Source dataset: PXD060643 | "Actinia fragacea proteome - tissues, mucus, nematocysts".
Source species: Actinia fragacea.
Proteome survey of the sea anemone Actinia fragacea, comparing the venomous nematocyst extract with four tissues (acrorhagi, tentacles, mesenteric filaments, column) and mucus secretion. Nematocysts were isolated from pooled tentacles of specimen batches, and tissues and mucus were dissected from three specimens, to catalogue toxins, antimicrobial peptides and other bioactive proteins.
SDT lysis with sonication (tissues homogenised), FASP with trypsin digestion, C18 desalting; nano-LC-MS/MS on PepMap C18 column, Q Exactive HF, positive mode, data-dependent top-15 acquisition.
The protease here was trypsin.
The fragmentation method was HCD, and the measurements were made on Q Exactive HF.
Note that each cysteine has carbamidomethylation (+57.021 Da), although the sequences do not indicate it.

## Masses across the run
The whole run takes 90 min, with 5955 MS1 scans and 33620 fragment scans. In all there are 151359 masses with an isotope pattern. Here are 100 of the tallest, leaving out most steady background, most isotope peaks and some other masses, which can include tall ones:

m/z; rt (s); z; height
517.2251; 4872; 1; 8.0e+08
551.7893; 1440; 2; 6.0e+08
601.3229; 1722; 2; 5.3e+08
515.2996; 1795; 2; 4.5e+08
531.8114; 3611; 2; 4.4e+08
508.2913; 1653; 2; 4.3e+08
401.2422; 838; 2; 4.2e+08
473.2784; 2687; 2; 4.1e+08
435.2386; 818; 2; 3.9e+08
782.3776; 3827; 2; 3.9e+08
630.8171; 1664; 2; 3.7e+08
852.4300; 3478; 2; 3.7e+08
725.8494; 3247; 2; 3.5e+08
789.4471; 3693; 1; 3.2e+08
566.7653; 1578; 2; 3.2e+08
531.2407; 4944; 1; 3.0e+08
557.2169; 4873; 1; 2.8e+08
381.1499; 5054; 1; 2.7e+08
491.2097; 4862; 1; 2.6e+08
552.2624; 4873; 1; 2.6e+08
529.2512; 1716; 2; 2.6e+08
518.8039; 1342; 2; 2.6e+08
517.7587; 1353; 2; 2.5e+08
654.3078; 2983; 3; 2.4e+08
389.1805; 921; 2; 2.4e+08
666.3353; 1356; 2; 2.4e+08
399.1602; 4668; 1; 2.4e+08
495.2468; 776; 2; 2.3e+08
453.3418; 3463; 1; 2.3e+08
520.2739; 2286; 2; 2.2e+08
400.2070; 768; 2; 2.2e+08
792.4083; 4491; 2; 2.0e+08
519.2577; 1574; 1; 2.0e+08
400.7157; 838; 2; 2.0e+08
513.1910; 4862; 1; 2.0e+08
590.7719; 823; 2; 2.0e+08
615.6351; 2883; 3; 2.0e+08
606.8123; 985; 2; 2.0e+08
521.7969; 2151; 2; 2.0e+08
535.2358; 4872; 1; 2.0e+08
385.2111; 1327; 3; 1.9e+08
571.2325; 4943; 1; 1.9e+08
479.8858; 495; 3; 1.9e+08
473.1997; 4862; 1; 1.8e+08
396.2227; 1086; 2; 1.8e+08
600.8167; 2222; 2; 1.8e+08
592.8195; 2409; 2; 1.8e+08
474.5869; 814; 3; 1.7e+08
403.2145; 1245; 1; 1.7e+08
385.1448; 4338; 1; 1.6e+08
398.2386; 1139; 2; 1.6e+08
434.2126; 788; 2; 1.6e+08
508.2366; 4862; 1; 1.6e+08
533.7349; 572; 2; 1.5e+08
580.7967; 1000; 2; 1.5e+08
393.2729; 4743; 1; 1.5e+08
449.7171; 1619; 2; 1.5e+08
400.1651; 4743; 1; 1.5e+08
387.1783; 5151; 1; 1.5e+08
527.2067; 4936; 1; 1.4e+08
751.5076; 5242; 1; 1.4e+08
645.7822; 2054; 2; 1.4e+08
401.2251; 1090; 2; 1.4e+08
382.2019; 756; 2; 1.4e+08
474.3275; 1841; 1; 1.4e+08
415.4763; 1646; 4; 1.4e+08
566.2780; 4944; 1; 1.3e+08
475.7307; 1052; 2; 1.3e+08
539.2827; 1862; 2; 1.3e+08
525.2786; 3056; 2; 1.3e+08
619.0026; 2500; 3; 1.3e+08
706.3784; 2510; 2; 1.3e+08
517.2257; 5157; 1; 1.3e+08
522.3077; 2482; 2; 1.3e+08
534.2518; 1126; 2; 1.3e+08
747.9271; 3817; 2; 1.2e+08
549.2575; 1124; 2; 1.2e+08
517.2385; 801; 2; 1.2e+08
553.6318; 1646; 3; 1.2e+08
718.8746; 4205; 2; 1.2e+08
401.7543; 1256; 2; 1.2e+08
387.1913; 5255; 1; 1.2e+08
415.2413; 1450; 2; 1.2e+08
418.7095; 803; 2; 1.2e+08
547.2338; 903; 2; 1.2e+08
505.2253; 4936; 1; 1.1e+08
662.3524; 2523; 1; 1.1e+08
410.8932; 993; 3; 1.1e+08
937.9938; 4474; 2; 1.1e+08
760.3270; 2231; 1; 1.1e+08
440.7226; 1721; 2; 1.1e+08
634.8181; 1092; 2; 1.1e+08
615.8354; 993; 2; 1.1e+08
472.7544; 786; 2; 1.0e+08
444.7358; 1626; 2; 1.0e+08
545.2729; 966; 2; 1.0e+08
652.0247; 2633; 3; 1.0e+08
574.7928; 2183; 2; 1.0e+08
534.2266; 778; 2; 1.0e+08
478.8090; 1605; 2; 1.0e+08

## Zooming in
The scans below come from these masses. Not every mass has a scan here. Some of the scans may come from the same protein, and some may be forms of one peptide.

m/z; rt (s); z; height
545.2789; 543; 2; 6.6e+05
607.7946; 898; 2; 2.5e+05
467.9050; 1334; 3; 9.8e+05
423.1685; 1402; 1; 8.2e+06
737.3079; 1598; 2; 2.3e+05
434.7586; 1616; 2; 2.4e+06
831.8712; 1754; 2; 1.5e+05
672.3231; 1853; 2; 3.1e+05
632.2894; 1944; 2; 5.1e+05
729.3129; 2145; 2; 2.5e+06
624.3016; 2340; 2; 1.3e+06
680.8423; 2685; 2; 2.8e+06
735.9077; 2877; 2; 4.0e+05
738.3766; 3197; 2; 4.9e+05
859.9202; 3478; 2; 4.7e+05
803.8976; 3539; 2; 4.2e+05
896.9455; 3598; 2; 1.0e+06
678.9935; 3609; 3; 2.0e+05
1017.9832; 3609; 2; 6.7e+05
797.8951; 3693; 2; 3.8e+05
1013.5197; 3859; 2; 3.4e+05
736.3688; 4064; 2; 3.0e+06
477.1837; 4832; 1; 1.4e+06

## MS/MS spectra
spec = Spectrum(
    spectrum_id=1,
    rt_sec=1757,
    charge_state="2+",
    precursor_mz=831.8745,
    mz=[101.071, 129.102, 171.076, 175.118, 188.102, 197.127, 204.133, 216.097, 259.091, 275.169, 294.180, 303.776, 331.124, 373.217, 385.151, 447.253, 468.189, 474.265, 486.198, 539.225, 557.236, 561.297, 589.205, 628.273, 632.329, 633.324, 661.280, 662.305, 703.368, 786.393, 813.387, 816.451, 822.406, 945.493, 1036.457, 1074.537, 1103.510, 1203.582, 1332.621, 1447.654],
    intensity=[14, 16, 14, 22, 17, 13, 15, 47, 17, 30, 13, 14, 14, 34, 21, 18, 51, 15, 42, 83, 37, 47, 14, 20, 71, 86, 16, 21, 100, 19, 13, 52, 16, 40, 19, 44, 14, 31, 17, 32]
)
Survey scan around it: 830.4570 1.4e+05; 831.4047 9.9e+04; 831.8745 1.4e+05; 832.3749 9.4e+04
Peak annotations: 175.12 (y1 +R); 373.22 (y3 +PT); 474.27 (y4 +T); 561.30 (y5 +S); 632.33 (y6 +A); 703.37 (y7 +A); 816.45 (y8 +I); 945.49 (y9 +E); 1074.54 (y10 +E); 1203.58 (y11 +E); 1332.62 (y12 +E); 1447.65 (y13 +D); 216.10 (b2 +NT); 331.12 (b3 +D); 589.21 (b5 +EE); 188.10 (a2); 259.09 (int EE)
Leading candidate: NTDEEEEIAASTPTR
How sure: 99%

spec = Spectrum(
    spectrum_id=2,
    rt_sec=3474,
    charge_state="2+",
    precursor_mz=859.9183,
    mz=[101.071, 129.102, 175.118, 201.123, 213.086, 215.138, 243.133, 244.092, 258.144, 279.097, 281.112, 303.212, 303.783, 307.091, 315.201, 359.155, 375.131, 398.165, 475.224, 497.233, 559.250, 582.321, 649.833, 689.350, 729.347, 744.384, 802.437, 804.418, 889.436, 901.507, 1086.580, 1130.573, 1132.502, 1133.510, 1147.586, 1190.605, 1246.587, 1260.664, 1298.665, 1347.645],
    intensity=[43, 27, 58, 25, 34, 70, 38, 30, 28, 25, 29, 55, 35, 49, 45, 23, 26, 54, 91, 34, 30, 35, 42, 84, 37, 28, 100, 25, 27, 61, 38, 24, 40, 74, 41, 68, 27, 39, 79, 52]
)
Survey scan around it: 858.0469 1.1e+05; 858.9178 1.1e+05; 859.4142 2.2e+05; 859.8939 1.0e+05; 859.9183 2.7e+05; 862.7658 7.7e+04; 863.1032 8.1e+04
Peak annotations: 315.20 (y3 +PAK); 744.38 (y7); 1130.57 (y10 +CLL); 258.14 (b3 +ASV); 129.10 (y1-18); 201.12 (y2-17)
Leading candidate: ASVAMECLLDSNLPAK
How sure: 60%
Alternatives: another sequence or form (40%)

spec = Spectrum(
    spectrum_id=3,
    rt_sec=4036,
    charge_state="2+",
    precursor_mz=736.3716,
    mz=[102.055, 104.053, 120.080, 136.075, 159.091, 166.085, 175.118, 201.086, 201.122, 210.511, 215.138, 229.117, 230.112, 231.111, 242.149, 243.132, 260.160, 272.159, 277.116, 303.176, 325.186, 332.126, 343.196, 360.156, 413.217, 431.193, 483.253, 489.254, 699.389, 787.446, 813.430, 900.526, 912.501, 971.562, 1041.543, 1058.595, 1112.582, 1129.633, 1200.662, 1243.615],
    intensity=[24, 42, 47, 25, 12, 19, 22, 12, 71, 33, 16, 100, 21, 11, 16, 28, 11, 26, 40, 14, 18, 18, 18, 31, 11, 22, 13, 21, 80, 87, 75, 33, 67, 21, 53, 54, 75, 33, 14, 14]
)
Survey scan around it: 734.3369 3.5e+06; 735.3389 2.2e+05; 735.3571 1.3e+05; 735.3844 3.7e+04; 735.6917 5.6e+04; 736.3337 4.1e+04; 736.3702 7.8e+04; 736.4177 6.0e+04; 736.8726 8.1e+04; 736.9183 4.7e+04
Peak annotations: 175.12 (y1 +R); 303.18 (y2 +Q); 489.25 (y3 +W); 699.39 (y5 +PI); 813.43 (y6 +N); 912.50 (y7 +V); 1041.54 (y8 +E); 1112.58 (y9 +A); 1243.62 (y10 +M); 229.12 (b2 +DL); 360.16 (b3 +M); 431.19 (b4 +A); 201.12 (a2); 201.09 (int AE); 325.19 (int NPI); 332.13 (int MAE); 102.06 (imm. E); 104.05 (imm. M); 159.09 (imm. W)
Leading candidate: DLMAEVNPIWQR
How sure: 99%

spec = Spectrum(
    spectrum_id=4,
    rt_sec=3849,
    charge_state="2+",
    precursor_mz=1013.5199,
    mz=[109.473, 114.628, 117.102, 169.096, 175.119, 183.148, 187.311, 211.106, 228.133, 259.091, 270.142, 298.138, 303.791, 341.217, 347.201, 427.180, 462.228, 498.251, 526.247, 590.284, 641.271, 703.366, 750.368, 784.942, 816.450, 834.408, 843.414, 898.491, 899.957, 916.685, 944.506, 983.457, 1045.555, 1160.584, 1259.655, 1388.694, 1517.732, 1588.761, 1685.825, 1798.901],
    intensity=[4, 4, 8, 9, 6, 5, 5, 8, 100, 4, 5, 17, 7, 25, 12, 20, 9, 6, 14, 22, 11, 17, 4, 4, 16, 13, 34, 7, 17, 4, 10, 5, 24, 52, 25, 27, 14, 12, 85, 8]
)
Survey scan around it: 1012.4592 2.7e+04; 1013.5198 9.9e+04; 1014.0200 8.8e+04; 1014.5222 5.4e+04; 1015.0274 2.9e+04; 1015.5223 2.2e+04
Peak annotations: 175.12 (y1 +R); 347.20 (y3 +AT); 462.23 (y4 +D); 590.28 (y5 +Q); 703.37 (y6 +L); 816.45 (y7 +L); 944.51 (y8 +Q); 1045.56 (y9 +T); 1160.58 (y10 +D); 1259.66 (y11 +V); 1388.69 (y12 +E); 1517.73 (y13 +E); 1588.76 (y14 +A); 1685.83 (y15 +P); 843.41 (y15^2); 1798.90 (y16 +L); 899.96 (y16^2); 228.13 (b2 +VQ); 341.22 (b3 +L); 834.41 (y15-18^2); 211.11 (b2-17); 750.37 (b7-17); 169.10 (int PA); 259.09 (int EE); 298.14 (int PAE); 427.18 (int PAEE); 526.25 (int PAEEV); 641.27 (int PAEEVD)
Leading candidate: VQLPAEEVDTQLLQDATR
How sure: 99%

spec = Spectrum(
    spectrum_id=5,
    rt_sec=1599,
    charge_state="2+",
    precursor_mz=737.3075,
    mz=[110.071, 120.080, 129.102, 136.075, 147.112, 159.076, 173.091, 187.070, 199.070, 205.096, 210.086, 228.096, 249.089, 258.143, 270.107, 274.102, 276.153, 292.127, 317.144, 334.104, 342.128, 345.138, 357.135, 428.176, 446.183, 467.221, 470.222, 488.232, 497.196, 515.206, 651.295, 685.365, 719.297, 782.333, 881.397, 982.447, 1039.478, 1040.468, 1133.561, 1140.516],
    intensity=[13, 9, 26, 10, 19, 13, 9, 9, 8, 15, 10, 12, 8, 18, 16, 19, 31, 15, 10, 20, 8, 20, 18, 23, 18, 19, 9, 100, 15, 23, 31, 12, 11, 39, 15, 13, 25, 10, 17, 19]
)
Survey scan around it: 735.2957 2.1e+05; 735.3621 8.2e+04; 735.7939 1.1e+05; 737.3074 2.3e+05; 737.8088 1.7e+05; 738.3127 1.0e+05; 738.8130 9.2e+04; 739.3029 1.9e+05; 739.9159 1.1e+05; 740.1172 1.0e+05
Peak annotations: 147.11 (y1 +K); 276.15 (y2 +E); 488.23 (y4 +PD); 651.30 (y5 +Y); 782.33 (y6 +M); 881.40 (y7 +V); 982.45 (y8 +T); 1039.48 (y9 +G); 1140.52 (y10 +T); 187.07 (b2 +AD); 334.10 (b3 +M[Oxidation]); 129.10 (y1-18); 258.14 (y2-18); 470.22 (y4-18); 270.11 (b3-64); 428.18 (b5-64); 159.08 (a2); 249.09 (int M[Oxidation]T); 342.13 (int PDE); 136.08 (imm. Y)
Leading candidate: ADM[Oxidation]TGTVMYPDEK
How sure: 90%

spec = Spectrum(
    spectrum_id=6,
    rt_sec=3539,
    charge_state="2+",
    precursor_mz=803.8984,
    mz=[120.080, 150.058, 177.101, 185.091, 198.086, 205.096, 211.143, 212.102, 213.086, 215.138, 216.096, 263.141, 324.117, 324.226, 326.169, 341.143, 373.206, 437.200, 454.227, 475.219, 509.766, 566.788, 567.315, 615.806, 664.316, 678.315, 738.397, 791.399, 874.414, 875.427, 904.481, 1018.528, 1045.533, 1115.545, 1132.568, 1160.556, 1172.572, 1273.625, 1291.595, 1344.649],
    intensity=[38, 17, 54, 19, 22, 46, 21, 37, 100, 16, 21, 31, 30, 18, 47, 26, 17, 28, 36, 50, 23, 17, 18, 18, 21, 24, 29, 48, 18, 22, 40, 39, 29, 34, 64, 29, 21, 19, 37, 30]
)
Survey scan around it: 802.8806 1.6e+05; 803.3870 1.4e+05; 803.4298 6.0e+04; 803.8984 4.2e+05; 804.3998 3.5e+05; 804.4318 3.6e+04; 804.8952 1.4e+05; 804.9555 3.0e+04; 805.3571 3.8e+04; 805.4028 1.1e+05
Peak annotations: 150.06 (y1 +M); 263.14 (y2 +L); 475.22 (y4 +PD); 212.10 (b2 +NP); 341.14 (b3 +E); 454.23 (b4 +I); 678.32 (b6 +SH); 791.40 (b7 +I); 904.48 (b8 +L); 1018.53 (b9 +N); 509.77 (b9^2); 1132.57 (b10 +N); 566.79 (b10^2); 1344.65 (b12 +PD); 324.12 (b3-17); 437.20 (b4-17); 1115.55 (b10-17); 664.32 (b12-17^2); 185.09 (int PD-28); 213.09 (int PD); 326.17 (int PDL)
Leading candidate: NPEISHILNNPDLM
How sure: 99%

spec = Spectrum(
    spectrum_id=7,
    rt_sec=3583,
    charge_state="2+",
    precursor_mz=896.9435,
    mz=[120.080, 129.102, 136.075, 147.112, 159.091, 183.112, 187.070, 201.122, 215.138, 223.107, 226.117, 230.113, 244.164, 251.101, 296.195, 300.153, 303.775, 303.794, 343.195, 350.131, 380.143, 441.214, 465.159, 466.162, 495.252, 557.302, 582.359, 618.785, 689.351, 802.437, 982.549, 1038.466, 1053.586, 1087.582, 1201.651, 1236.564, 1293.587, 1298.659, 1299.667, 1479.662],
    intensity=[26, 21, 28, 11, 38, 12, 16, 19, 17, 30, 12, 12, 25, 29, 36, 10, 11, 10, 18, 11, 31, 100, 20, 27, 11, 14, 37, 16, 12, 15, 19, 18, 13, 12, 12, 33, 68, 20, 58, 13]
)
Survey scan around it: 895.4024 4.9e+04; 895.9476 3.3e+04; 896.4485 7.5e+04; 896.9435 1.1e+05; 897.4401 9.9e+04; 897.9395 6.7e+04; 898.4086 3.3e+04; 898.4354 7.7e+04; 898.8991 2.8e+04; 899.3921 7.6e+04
Peak annotations: 147.11 (y1 +K); 495.25 (y4 +YAN); 1038.47 (y9); 1236.56 (y11 +PT); 618.79 (y11^2); 1293.59 (y12 +G); 1479.66 (y13 +W); 201.12 (b2 +VT); 557.30 (b5 +LWG); 129.10 (y1-18); 183.11 (b2-18); 296.20 (b3-18); 300.15 (int GEI); 350.13 (int DYA); 136.08 (imm. Y); 159.09 (imm. W)
Leading candidate: VTLWGPTGEIEDYANK
How sure: 90%

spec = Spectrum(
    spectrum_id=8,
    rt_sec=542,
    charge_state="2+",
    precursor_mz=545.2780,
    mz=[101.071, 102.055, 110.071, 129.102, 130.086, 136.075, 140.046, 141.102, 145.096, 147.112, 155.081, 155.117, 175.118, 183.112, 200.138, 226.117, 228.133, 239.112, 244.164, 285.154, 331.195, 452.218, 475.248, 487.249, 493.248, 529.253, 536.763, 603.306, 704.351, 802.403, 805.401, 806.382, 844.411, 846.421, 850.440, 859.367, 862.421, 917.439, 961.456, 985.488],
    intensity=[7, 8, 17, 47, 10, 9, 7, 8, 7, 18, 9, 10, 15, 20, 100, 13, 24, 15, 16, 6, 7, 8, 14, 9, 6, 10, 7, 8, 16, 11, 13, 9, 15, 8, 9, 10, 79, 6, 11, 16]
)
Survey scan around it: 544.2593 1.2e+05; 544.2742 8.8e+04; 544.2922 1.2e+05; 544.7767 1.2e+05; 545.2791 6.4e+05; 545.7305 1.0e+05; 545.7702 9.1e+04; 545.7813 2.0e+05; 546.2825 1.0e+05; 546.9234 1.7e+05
Peak annotations: 147.11 (y1 +K); 244.16 (y2 +P); 331.20 (y3 +S); 475.25 (y5 +GS); 603.31 (y6 +Q); 704.35 (y7 +T); 805.40 (y8 +T); 862.42 (y9 +G); 228.13 (b2 +NL); 285.15 (b3 +G); 487.25 (b5 +TT); 129.10 (y1-18); 130.09 (y1-17); 844.41 (y9-18); 200.14 (a2); 536.76 (p-17^2); 101.07 (imm. Q)
Leading candidate: NLGTTQGSSPK
How sure: 99%

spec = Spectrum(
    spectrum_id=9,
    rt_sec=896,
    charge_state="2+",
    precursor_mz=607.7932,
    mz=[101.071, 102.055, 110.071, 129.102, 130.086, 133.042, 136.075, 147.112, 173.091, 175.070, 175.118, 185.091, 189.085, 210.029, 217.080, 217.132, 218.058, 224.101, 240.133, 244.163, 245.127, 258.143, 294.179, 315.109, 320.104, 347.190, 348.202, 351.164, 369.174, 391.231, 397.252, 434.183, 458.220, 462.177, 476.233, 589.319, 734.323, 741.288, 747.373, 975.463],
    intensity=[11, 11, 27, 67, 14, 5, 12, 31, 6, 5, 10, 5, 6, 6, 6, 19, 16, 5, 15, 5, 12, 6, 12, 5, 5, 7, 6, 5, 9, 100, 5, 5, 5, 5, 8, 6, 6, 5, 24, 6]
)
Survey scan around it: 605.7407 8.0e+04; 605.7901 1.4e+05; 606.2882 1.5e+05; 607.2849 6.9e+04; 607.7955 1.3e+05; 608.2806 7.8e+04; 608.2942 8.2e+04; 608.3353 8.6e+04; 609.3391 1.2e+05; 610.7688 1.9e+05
Peak annotations: 147.11 (y1 +K); 347.19 (y3 +AE); 476.23 (y4 +E); 589.32 (y5 +I); 975.46 (y8 +EEQ); 240.13 (b2 +[Gln->pyro-Glu]-QK); 369.17 (b3 +E); 129.10 (y1-18); 130.09 (y1-17); 258.14 (y2-18); 458.22 (y4-18); 351.16 (b3-18); 101.07 (imm. Q); 102.06 (imm. E)
Leading candidate: [Gln->pyro-Glu]-QKEEQIEAEK
How sure: 90%

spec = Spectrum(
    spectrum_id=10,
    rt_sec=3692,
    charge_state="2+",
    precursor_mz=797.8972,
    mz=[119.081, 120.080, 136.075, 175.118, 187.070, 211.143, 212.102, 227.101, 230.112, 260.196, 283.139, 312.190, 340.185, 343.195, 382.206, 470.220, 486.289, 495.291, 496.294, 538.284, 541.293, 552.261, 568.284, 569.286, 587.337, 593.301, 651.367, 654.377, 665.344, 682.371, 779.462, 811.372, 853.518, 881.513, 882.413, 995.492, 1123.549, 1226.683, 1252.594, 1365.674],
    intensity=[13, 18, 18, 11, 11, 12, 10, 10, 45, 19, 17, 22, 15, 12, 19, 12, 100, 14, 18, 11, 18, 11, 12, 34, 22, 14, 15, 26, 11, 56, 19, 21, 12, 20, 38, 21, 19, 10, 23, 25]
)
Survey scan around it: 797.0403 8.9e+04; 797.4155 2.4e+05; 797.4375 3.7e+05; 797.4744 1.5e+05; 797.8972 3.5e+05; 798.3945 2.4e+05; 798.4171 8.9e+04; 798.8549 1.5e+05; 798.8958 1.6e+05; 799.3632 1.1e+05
Peak annotations: 175.12 (y1 +R); 593.30 (y5); 811.37 (y7 +SM); 882.41 (y8 +A); 995.49 (y9 +L); 1123.55 (y10 +Q); 1252.59 (y11 +E); 1365.67 (y12 +L); 230.11 (b2 +TQ); 343.20 (b3 +L); 212.10 (b2-18); 120.08 (imm. F)
Leading candidate: TQLEQLASMGFVDR
How sure: 99%

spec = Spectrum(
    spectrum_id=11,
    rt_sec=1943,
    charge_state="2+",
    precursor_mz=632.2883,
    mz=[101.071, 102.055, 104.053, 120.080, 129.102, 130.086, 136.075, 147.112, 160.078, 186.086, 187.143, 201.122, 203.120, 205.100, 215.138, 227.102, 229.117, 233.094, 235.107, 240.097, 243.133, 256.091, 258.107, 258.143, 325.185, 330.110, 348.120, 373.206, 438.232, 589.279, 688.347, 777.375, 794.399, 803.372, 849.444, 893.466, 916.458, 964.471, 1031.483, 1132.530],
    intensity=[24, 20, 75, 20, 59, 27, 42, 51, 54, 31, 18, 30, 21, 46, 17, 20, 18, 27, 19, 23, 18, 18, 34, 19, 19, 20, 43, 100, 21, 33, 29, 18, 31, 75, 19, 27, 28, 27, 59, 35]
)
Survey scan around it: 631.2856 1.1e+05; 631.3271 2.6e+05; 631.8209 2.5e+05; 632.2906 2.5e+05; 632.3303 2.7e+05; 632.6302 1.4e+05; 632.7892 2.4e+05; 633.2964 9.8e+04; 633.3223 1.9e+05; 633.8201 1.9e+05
Peak annotations: 147.11 (y1 +K); 373.21 (y3 +PE); 589.28 (y5 +TD); 688.35 (y6 +V); 803.37 (y7 +D); 916.46 (y8 +I); 1031.48 (y9 +D); 1132.53 (y10 +T); 233.09 (b2 +MT); 348.12 (b3 +D); 129.10 (y1-18); 130.09 (y1-17); 258.14 (y2-18); 330.11 (b3-18); 205.10 (a2); 201.12 (int VT); 227.10 (int PE); 229.12 (int DI); 102.06 (imm. E); 104.05 (imm. M)
Leading candidate: MTDIDVTDPEK
How sure: 99%

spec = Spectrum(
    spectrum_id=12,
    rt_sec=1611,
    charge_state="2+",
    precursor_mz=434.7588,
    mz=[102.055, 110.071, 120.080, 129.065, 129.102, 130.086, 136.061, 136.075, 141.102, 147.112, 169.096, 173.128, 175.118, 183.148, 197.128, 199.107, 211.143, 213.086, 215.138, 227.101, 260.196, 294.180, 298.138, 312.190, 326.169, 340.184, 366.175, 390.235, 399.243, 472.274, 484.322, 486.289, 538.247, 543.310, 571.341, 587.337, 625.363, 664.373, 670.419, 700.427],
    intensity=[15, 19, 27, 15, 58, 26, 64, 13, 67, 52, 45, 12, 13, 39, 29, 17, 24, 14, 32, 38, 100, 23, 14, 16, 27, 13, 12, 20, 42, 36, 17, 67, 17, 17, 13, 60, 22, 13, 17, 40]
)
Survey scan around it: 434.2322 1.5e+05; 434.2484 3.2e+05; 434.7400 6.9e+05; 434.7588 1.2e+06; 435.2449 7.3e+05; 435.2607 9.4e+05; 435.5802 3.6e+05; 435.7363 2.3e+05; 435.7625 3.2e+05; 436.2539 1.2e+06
Peak annotations: 147.11 (y1 +K); 472.27 (y4 +VEP); 571.34 (y5 +V); 199.11 (b2 +TP); 129.10 (y1-18); 130.09 (y1-17); 102.06 (imm. E)
Leading candidate: TPVVVEPK
How sure: 99%

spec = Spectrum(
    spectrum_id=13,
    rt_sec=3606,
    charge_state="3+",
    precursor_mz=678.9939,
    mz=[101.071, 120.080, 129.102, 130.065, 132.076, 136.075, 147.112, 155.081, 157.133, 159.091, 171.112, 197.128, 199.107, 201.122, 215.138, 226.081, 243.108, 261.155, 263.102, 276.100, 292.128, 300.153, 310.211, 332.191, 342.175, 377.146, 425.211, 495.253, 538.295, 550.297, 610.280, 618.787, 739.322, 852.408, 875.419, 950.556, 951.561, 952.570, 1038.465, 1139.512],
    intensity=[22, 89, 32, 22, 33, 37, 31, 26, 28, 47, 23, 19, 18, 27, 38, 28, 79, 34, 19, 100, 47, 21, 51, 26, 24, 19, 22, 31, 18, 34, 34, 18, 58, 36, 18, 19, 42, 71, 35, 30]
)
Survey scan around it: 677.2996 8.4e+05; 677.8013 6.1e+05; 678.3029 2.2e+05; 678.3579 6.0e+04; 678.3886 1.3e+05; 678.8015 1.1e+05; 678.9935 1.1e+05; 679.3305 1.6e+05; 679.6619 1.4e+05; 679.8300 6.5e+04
Against scan 7, this peptide measures about 242.09 Da heavier. Recurring here: that scan's y1, y4, y9 and y11^2.
Peak annotations: 147.11 (y1 +K); 261.16 (y2 +N); 332.19 (y3 +A); 495.25 (y4 +Y); 610.28 (y5 +D); 739.32 (y6 +E); 852.41 (y7 +I); 1038.47 (y9 +GE); 1139.51 (y10 +T); 618.79 (y11^2 +P); 243.11 (b2 +NQ); 342.18 (b3 +V); 129.10 (y1-18); 226.08 (b2-17); 425.21 (b4-18); 538.30 (b5-18); 155.08 (int GP); 171.11 (int PT-28); 197.13 (int TL-18); 199.11 (int PT); 201.12 (int VT); 215.14 (int TL); 300.15 (int GEI); 101.07 (imm. Q); 136.08 (imm. Y); 159.09 (imm. W)
Leading candidate: NQVTLWGPTGEIEDYANK
How sure: 99%

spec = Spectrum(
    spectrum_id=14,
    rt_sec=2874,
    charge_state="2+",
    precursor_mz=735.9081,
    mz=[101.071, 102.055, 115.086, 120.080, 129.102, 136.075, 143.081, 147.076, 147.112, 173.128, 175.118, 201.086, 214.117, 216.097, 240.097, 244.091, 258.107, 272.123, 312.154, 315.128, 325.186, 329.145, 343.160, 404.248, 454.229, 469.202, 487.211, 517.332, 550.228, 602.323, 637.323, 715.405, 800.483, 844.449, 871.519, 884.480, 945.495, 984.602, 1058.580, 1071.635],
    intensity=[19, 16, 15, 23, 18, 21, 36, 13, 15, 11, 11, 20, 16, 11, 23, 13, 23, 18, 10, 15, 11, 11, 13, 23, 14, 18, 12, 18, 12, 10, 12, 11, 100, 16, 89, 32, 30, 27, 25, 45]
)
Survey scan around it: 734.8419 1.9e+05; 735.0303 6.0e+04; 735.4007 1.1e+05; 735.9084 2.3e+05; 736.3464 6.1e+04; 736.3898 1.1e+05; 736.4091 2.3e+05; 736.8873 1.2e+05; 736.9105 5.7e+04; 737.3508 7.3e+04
Peak annotations: 147.11 (y1 +K); 404.25 (y4 +GSL); 517.33 (y5 +I); 800.48 (y8 +PSV); 871.52 (y9 +A); 984.60 (y10 +I); 1071.64 (y11 +S); 143.08 (b2 +AA); 272.12 (b3 +E); 487.21 (b5 +QS); 129.10 (y1-18); 469.20 (b5-18); 115.09 (a2); 201.09 (int AE); 216.10 (int QS); 240.10 (int EQ-18); 258.11 (int EQ); 329.15 (int AEQ); 101.07 (imm. Q); 102.06 (imm. E)
Leading candidate: AAEQSIAPSVIGSLK
How sure: 99%

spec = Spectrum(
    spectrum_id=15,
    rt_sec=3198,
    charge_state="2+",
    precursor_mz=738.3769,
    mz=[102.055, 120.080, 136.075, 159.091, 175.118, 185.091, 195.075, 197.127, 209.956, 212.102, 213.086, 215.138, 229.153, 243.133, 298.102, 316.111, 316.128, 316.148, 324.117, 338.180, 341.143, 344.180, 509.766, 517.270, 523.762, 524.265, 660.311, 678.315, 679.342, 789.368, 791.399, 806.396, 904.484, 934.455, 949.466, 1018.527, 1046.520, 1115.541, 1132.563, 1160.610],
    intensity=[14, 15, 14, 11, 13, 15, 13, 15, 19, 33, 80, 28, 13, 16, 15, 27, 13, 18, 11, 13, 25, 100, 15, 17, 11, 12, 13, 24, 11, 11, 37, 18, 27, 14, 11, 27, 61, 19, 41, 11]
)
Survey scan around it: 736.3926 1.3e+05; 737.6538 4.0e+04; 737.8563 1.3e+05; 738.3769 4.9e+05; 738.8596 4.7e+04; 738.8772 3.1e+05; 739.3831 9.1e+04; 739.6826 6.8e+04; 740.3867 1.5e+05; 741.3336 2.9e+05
Against scan 6, this peptide measures about 131.04 Da lighter. Shared peaks include scan 6's b2, b3, b6, b7, b8, b9, b9^2 and b10. Shifted by that mass: that scan's y4 to 344.18 (y3 here).
Peak annotations: 344.18 (y3 +PDL); 212.10 (b2 +NP); 341.14 (b3 +E); 678.32 (b6 +ISH); 791.40 (b7 +I); 904.48 (b8 +L); 1018.53 (b9 +N); 509.77 (b9^2); 1132.56 (b10 +N); 195.08 (b2-17); 324.12 (b3-17); 660.31 (b6-18); 1115.54 (b10-17); 185.09 (int PD-28); 213.09 (int PD); 215.14 (int EI-28); 243.13 (int EI); 338.18 (int ISH); 102.06 (imm. E)
Leading candidate: NPEISHILNNPDL
How sure: 99%

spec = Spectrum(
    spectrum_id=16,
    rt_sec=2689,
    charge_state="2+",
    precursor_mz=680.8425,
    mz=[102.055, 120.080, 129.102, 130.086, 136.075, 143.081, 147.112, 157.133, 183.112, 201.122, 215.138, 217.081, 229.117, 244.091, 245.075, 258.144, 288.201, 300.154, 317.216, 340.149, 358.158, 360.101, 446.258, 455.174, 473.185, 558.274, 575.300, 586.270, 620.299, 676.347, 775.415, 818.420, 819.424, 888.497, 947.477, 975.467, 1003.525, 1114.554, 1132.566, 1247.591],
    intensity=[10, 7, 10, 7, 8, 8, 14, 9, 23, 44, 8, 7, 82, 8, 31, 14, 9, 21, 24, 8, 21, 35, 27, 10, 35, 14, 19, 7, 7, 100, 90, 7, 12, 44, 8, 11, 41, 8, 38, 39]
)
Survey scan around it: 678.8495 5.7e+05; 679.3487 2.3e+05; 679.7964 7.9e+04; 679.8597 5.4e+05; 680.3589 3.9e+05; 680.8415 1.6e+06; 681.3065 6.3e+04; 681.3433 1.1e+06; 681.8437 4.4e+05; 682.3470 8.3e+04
Peak annotations: 147.11 (y1 +K); 317.22 (y3 +GL); 446.26 (y4 +E); 575.30 (y5 +E); 676.35 (y6 +T); 775.42 (y7 +V); 888.50 (y8 +L); 1003.53 (y9 +D); 1132.57 (y10 +E); 1247.59 (y11 +D); 229.12 (b2 +LD); 358.16 (b3 +E); 473.19 (b4 +D); 586.27 (b5 +L); 129.10 (y1-18); 130.09 (y1-17); 558.27 (y5-17); 1114.55 (y10-18); 340.15 (b3-18); 455.17 (b4-18); 201.12 (a2); 217.08 (int DE-28); 245.08 (int DE); 300.15 (int EGL); 360.10 (int DED); 102.06 (imm. E)
Leading candidate: LDEDLVTEEGLK
How sure: 99%

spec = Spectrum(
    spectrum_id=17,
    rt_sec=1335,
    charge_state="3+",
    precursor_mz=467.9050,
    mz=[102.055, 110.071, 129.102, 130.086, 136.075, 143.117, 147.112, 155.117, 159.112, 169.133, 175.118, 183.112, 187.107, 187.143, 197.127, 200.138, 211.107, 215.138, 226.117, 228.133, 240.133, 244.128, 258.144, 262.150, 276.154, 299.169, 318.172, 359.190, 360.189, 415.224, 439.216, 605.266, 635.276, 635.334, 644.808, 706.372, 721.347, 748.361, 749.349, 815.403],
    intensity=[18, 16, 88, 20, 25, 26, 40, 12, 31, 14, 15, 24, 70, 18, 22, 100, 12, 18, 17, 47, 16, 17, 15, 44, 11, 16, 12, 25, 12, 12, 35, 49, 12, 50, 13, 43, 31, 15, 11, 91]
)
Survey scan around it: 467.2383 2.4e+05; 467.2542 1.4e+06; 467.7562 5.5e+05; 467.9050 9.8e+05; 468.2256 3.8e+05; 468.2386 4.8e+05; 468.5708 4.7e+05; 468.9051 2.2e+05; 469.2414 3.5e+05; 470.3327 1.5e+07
Peak annotations: 175.12 (y1 +R); 262.15 (y2 +S); 605.27 (y5 +PMD); 815.40 (y7 +PL); 644.81 (y11^2); 215.14 (b2 +IT); 197.13 (b2-18); 187.14 (a2); 102.06 (imm. E)
Leading candidate: ITEDKPLPMDSR
How sure: 99%

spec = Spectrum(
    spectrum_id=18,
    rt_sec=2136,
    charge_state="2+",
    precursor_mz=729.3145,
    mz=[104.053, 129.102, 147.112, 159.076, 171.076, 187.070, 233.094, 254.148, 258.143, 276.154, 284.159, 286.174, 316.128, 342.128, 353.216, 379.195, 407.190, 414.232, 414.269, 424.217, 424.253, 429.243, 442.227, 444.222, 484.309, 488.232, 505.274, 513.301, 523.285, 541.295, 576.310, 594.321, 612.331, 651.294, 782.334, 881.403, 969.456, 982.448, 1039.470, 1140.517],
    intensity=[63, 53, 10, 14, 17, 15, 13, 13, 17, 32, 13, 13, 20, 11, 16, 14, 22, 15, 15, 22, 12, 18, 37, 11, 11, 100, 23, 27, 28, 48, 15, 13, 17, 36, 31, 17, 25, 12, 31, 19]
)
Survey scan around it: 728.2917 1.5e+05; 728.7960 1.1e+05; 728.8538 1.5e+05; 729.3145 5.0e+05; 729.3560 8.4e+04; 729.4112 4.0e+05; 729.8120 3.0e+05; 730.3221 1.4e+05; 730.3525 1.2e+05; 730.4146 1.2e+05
Compared with scan 5, this peptide measures about 15.99 Da lighter. Recurring here: that scan's y2, y4, y5, y6, y7, y8, y9 and y10.
Peak annotations: 147.11 (y1 +K); 276.15 (y2 +E); 488.23 (y4 +PD); 651.29 (y5 +Y); 782.33 (y6 +M); 881.40 (y7 +V); 982.45 (y8 +T); 1039.47 (y9 +G); 1140.52 (y10 +T); 187.07 (b2 +AD); 129.10 (y1-18); 258.14 (y2-18); 159.08 (a2); 233.09 (int MT); 342.13 (int PDE); 104.05 (imm. M)
Leading candidate: ADMTGTVMYPDEK
How sure: 99%

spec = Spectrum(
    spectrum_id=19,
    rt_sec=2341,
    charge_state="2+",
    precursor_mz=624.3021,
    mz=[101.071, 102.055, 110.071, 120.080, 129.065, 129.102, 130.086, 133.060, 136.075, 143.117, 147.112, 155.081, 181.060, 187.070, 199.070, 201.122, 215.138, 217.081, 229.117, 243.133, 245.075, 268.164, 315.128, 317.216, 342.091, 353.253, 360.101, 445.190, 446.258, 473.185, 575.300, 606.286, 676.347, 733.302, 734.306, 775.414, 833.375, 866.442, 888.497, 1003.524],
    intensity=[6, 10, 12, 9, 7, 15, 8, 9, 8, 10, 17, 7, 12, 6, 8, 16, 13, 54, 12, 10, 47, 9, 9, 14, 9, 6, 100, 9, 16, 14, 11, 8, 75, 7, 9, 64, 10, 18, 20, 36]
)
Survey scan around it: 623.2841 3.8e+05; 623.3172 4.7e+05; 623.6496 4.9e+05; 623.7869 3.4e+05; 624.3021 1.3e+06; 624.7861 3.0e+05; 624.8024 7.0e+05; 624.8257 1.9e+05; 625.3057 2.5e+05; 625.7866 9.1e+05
Relative to scan 16, the neutral mass is about 113.08 Da lighter. Recurring here: that scan's y1, y3, y4, y5, y6, y7, y8 and y9. Shifted by that mass: that scan's b3 to 245.08 (b2 here), b4 to 360.10 (b3 here), b5 to 473.19 (b4 here).
Peak annotations: 147.11 (y1 +K); 317.22 (y3 +GL); 446.26 (y4 +E); 575.30 (y5 +E); 676.35 (y6 +T); 775.41 (y7 +V); 888.50 (y8 +L); 1003.52 (y9 +D); 245.08 (b2 +DE); 360.10 (b3 +D); 473.19 (b4 +L); 129.10 (y1-18); 130.09 (y1-17); 342.09 (b3-18); 217.08 (a2); 445.19 (a4); 187.07 (int EG); 201.12 (int VT); 229.12 (int DL); 102.06 (imm. E)
Leading candidate: DEDLVTEEGLK
How sure: 99%

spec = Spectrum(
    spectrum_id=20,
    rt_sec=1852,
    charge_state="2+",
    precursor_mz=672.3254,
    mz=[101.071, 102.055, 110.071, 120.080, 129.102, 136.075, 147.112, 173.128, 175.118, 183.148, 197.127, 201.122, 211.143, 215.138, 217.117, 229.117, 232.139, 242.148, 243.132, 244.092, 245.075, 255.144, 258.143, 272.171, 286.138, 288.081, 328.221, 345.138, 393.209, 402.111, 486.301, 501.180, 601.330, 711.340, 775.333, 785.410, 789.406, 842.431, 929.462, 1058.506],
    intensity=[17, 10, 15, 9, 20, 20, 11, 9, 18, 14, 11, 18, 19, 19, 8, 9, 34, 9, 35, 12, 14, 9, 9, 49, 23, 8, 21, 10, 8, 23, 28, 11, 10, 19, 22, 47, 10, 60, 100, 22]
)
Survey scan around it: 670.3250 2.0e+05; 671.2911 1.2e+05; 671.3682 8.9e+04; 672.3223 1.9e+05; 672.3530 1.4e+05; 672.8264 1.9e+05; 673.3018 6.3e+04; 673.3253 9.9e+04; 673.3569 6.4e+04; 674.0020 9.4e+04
Peak annotations: 175.12 (y1 +R); 272.17 (y2 +P); 486.30 (y4 +TL); 601.33 (y5 +D); 785.41 (y7 +PS); 393.21 (y7^2); 842.43 (y8 +G); 929.46 (y9 +S); 1058.51 (y10 +E); 286.14 (b3 +GDL); 255.14 (y2-17); 258.14 (a3); 183.15 (int LP-28); 197.13 (int TL-18); 201.12 (int DL-28); 211.14 (int LP); 215.14 (int TL); 229.12 (int DL); 243.13 (int LE); 102.06 (imm. E)
Leading candidate: GDLESGPSDTLPR
How sure: 99%

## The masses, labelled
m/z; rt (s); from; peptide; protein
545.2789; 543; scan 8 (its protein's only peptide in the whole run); NLGTTQGSSPK; Beta,beta-carotene 9',10'-oxygenase-like (A0A6P8HRU3) (rests on one peptide)
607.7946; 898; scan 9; [Gln->pyro-Glu]-QKEEQIEAEK; Androglobin-like isoform X5 (A0A6P8IUT0)
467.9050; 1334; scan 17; ITEDKPLPMDSR; Uncharacterized protein LOC116303982 (A0A6P8IRA4)
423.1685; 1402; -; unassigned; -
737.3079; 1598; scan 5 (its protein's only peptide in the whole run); ADM[Oxidation]TGTVMYPDEK; Complex I-49kD (A0A6P8IPW9) (rests on one peptide)
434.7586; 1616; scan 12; TPVVVEPK; Androglobin-like isoform X5 (A0A6P8IUT0)
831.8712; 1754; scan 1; NTDEEEEIAASTPTR; Protein OSCP1-like (A0A6P8IR72)
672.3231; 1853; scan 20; GDLESGPSDTLPR; Androglobin-like isoform X5 (A0A6P8IUT0)
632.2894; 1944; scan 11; MTDIDVTDPEK; U6 snRNA-associated Sm-like protein LSm2 (A0A6P8H6B6)
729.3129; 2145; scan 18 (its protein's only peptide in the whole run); ADMTGTVMYPDEK; Complex I-49kD (A0A6P8IPW9) (rests on one peptide)
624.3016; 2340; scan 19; DEDLVTEEGLK; protein-serine/threonine phosphatase (A0A6P8HKL3)
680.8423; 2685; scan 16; LDEDLVTEEGLK; protein-serine/threonine phosphatase (A0A6P8HKL3)
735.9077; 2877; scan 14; AAEQSIAPSVIGSLK; Androglobin-like isoform X5 (A0A6P8IUT0)
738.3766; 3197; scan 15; NPEISHILNNPDL; Ubiquilin (A0A6P8IDY6)
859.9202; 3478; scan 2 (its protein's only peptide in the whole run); ASVAMECLLDSNLPAK (uncertain); Armadillo repeat-containing protein 3-like (A0A6P8I5D1), if the peptide is right (rests on one peptide)
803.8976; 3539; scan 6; NPEISHILNNPDLM; Ubiquilin (A0A6P8IDY6)
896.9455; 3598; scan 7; VTLWGPTGEIEDYANK; Alpha-N-acetylglucosaminidase (A0A6P8IWN3)
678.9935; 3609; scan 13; NQVTLWGPTGEIEDYANK; Alpha-N-acetylglucosaminidase (A0A6P8IWN3)
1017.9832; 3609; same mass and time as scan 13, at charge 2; NQVTLWGPTGEIEDYANK; Alpha-N-acetylglucosaminidase (A0A6P8IWN3)
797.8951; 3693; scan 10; TQLEQLASMGFVDR; Ubiquilin (A0A6P8IDY6)
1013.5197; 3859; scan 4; VQLPAEEVDTQLLQDATR; U6 snRNA-associated Sm-like protein LSm2 (A0A6P8H6B6)
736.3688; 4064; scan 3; DLMAEVNPIWQR; Alpha-N-acetylglucosaminidase (A0A6P8IWN3)
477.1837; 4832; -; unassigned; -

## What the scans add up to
- Scans 3, 7 and 13: 3 peptides of Alpha-N-acetylglucosaminidase (LOC116304740, A0A6P8IWN3, Actinia tenebrosa). These scans cover residues 404-415 and 666-683 of its 763 residues.
- Scans 4 and 11: 2 peptides of U6 snRNA-associated Sm-like protein LSm2 (LOC116289196, A0A6P8H6B6, Actinia tenebrosa). These scans cover residues 40-50 and 70-87 of its 95 residues.
- Scans 6, 10 and 15: 3 peptides of Ubiquilin (LOC116300096, A0A6P8IDY6, Actinia tenebrosa). These scans cover residues 194-207 and 550-563 of its 586 residues.
- Scans 9, 12, 14 and 20: 4 peptides of Androglobin-like isoform X5 (LOC116305313, A0A6P8IUT0, Actinia tenebrosa). These scans cover residues 22-36, 122-129, 1539-1551 and 1798-1807 of its 1841 residues.
- Scans 16 and 19: 2 peptides of protein-serine/threonine phosphatase (LOC116293605, A0A6P8HKL3, Actinia tenebrosa). These scans cover residues 98-109 of its 501 residues.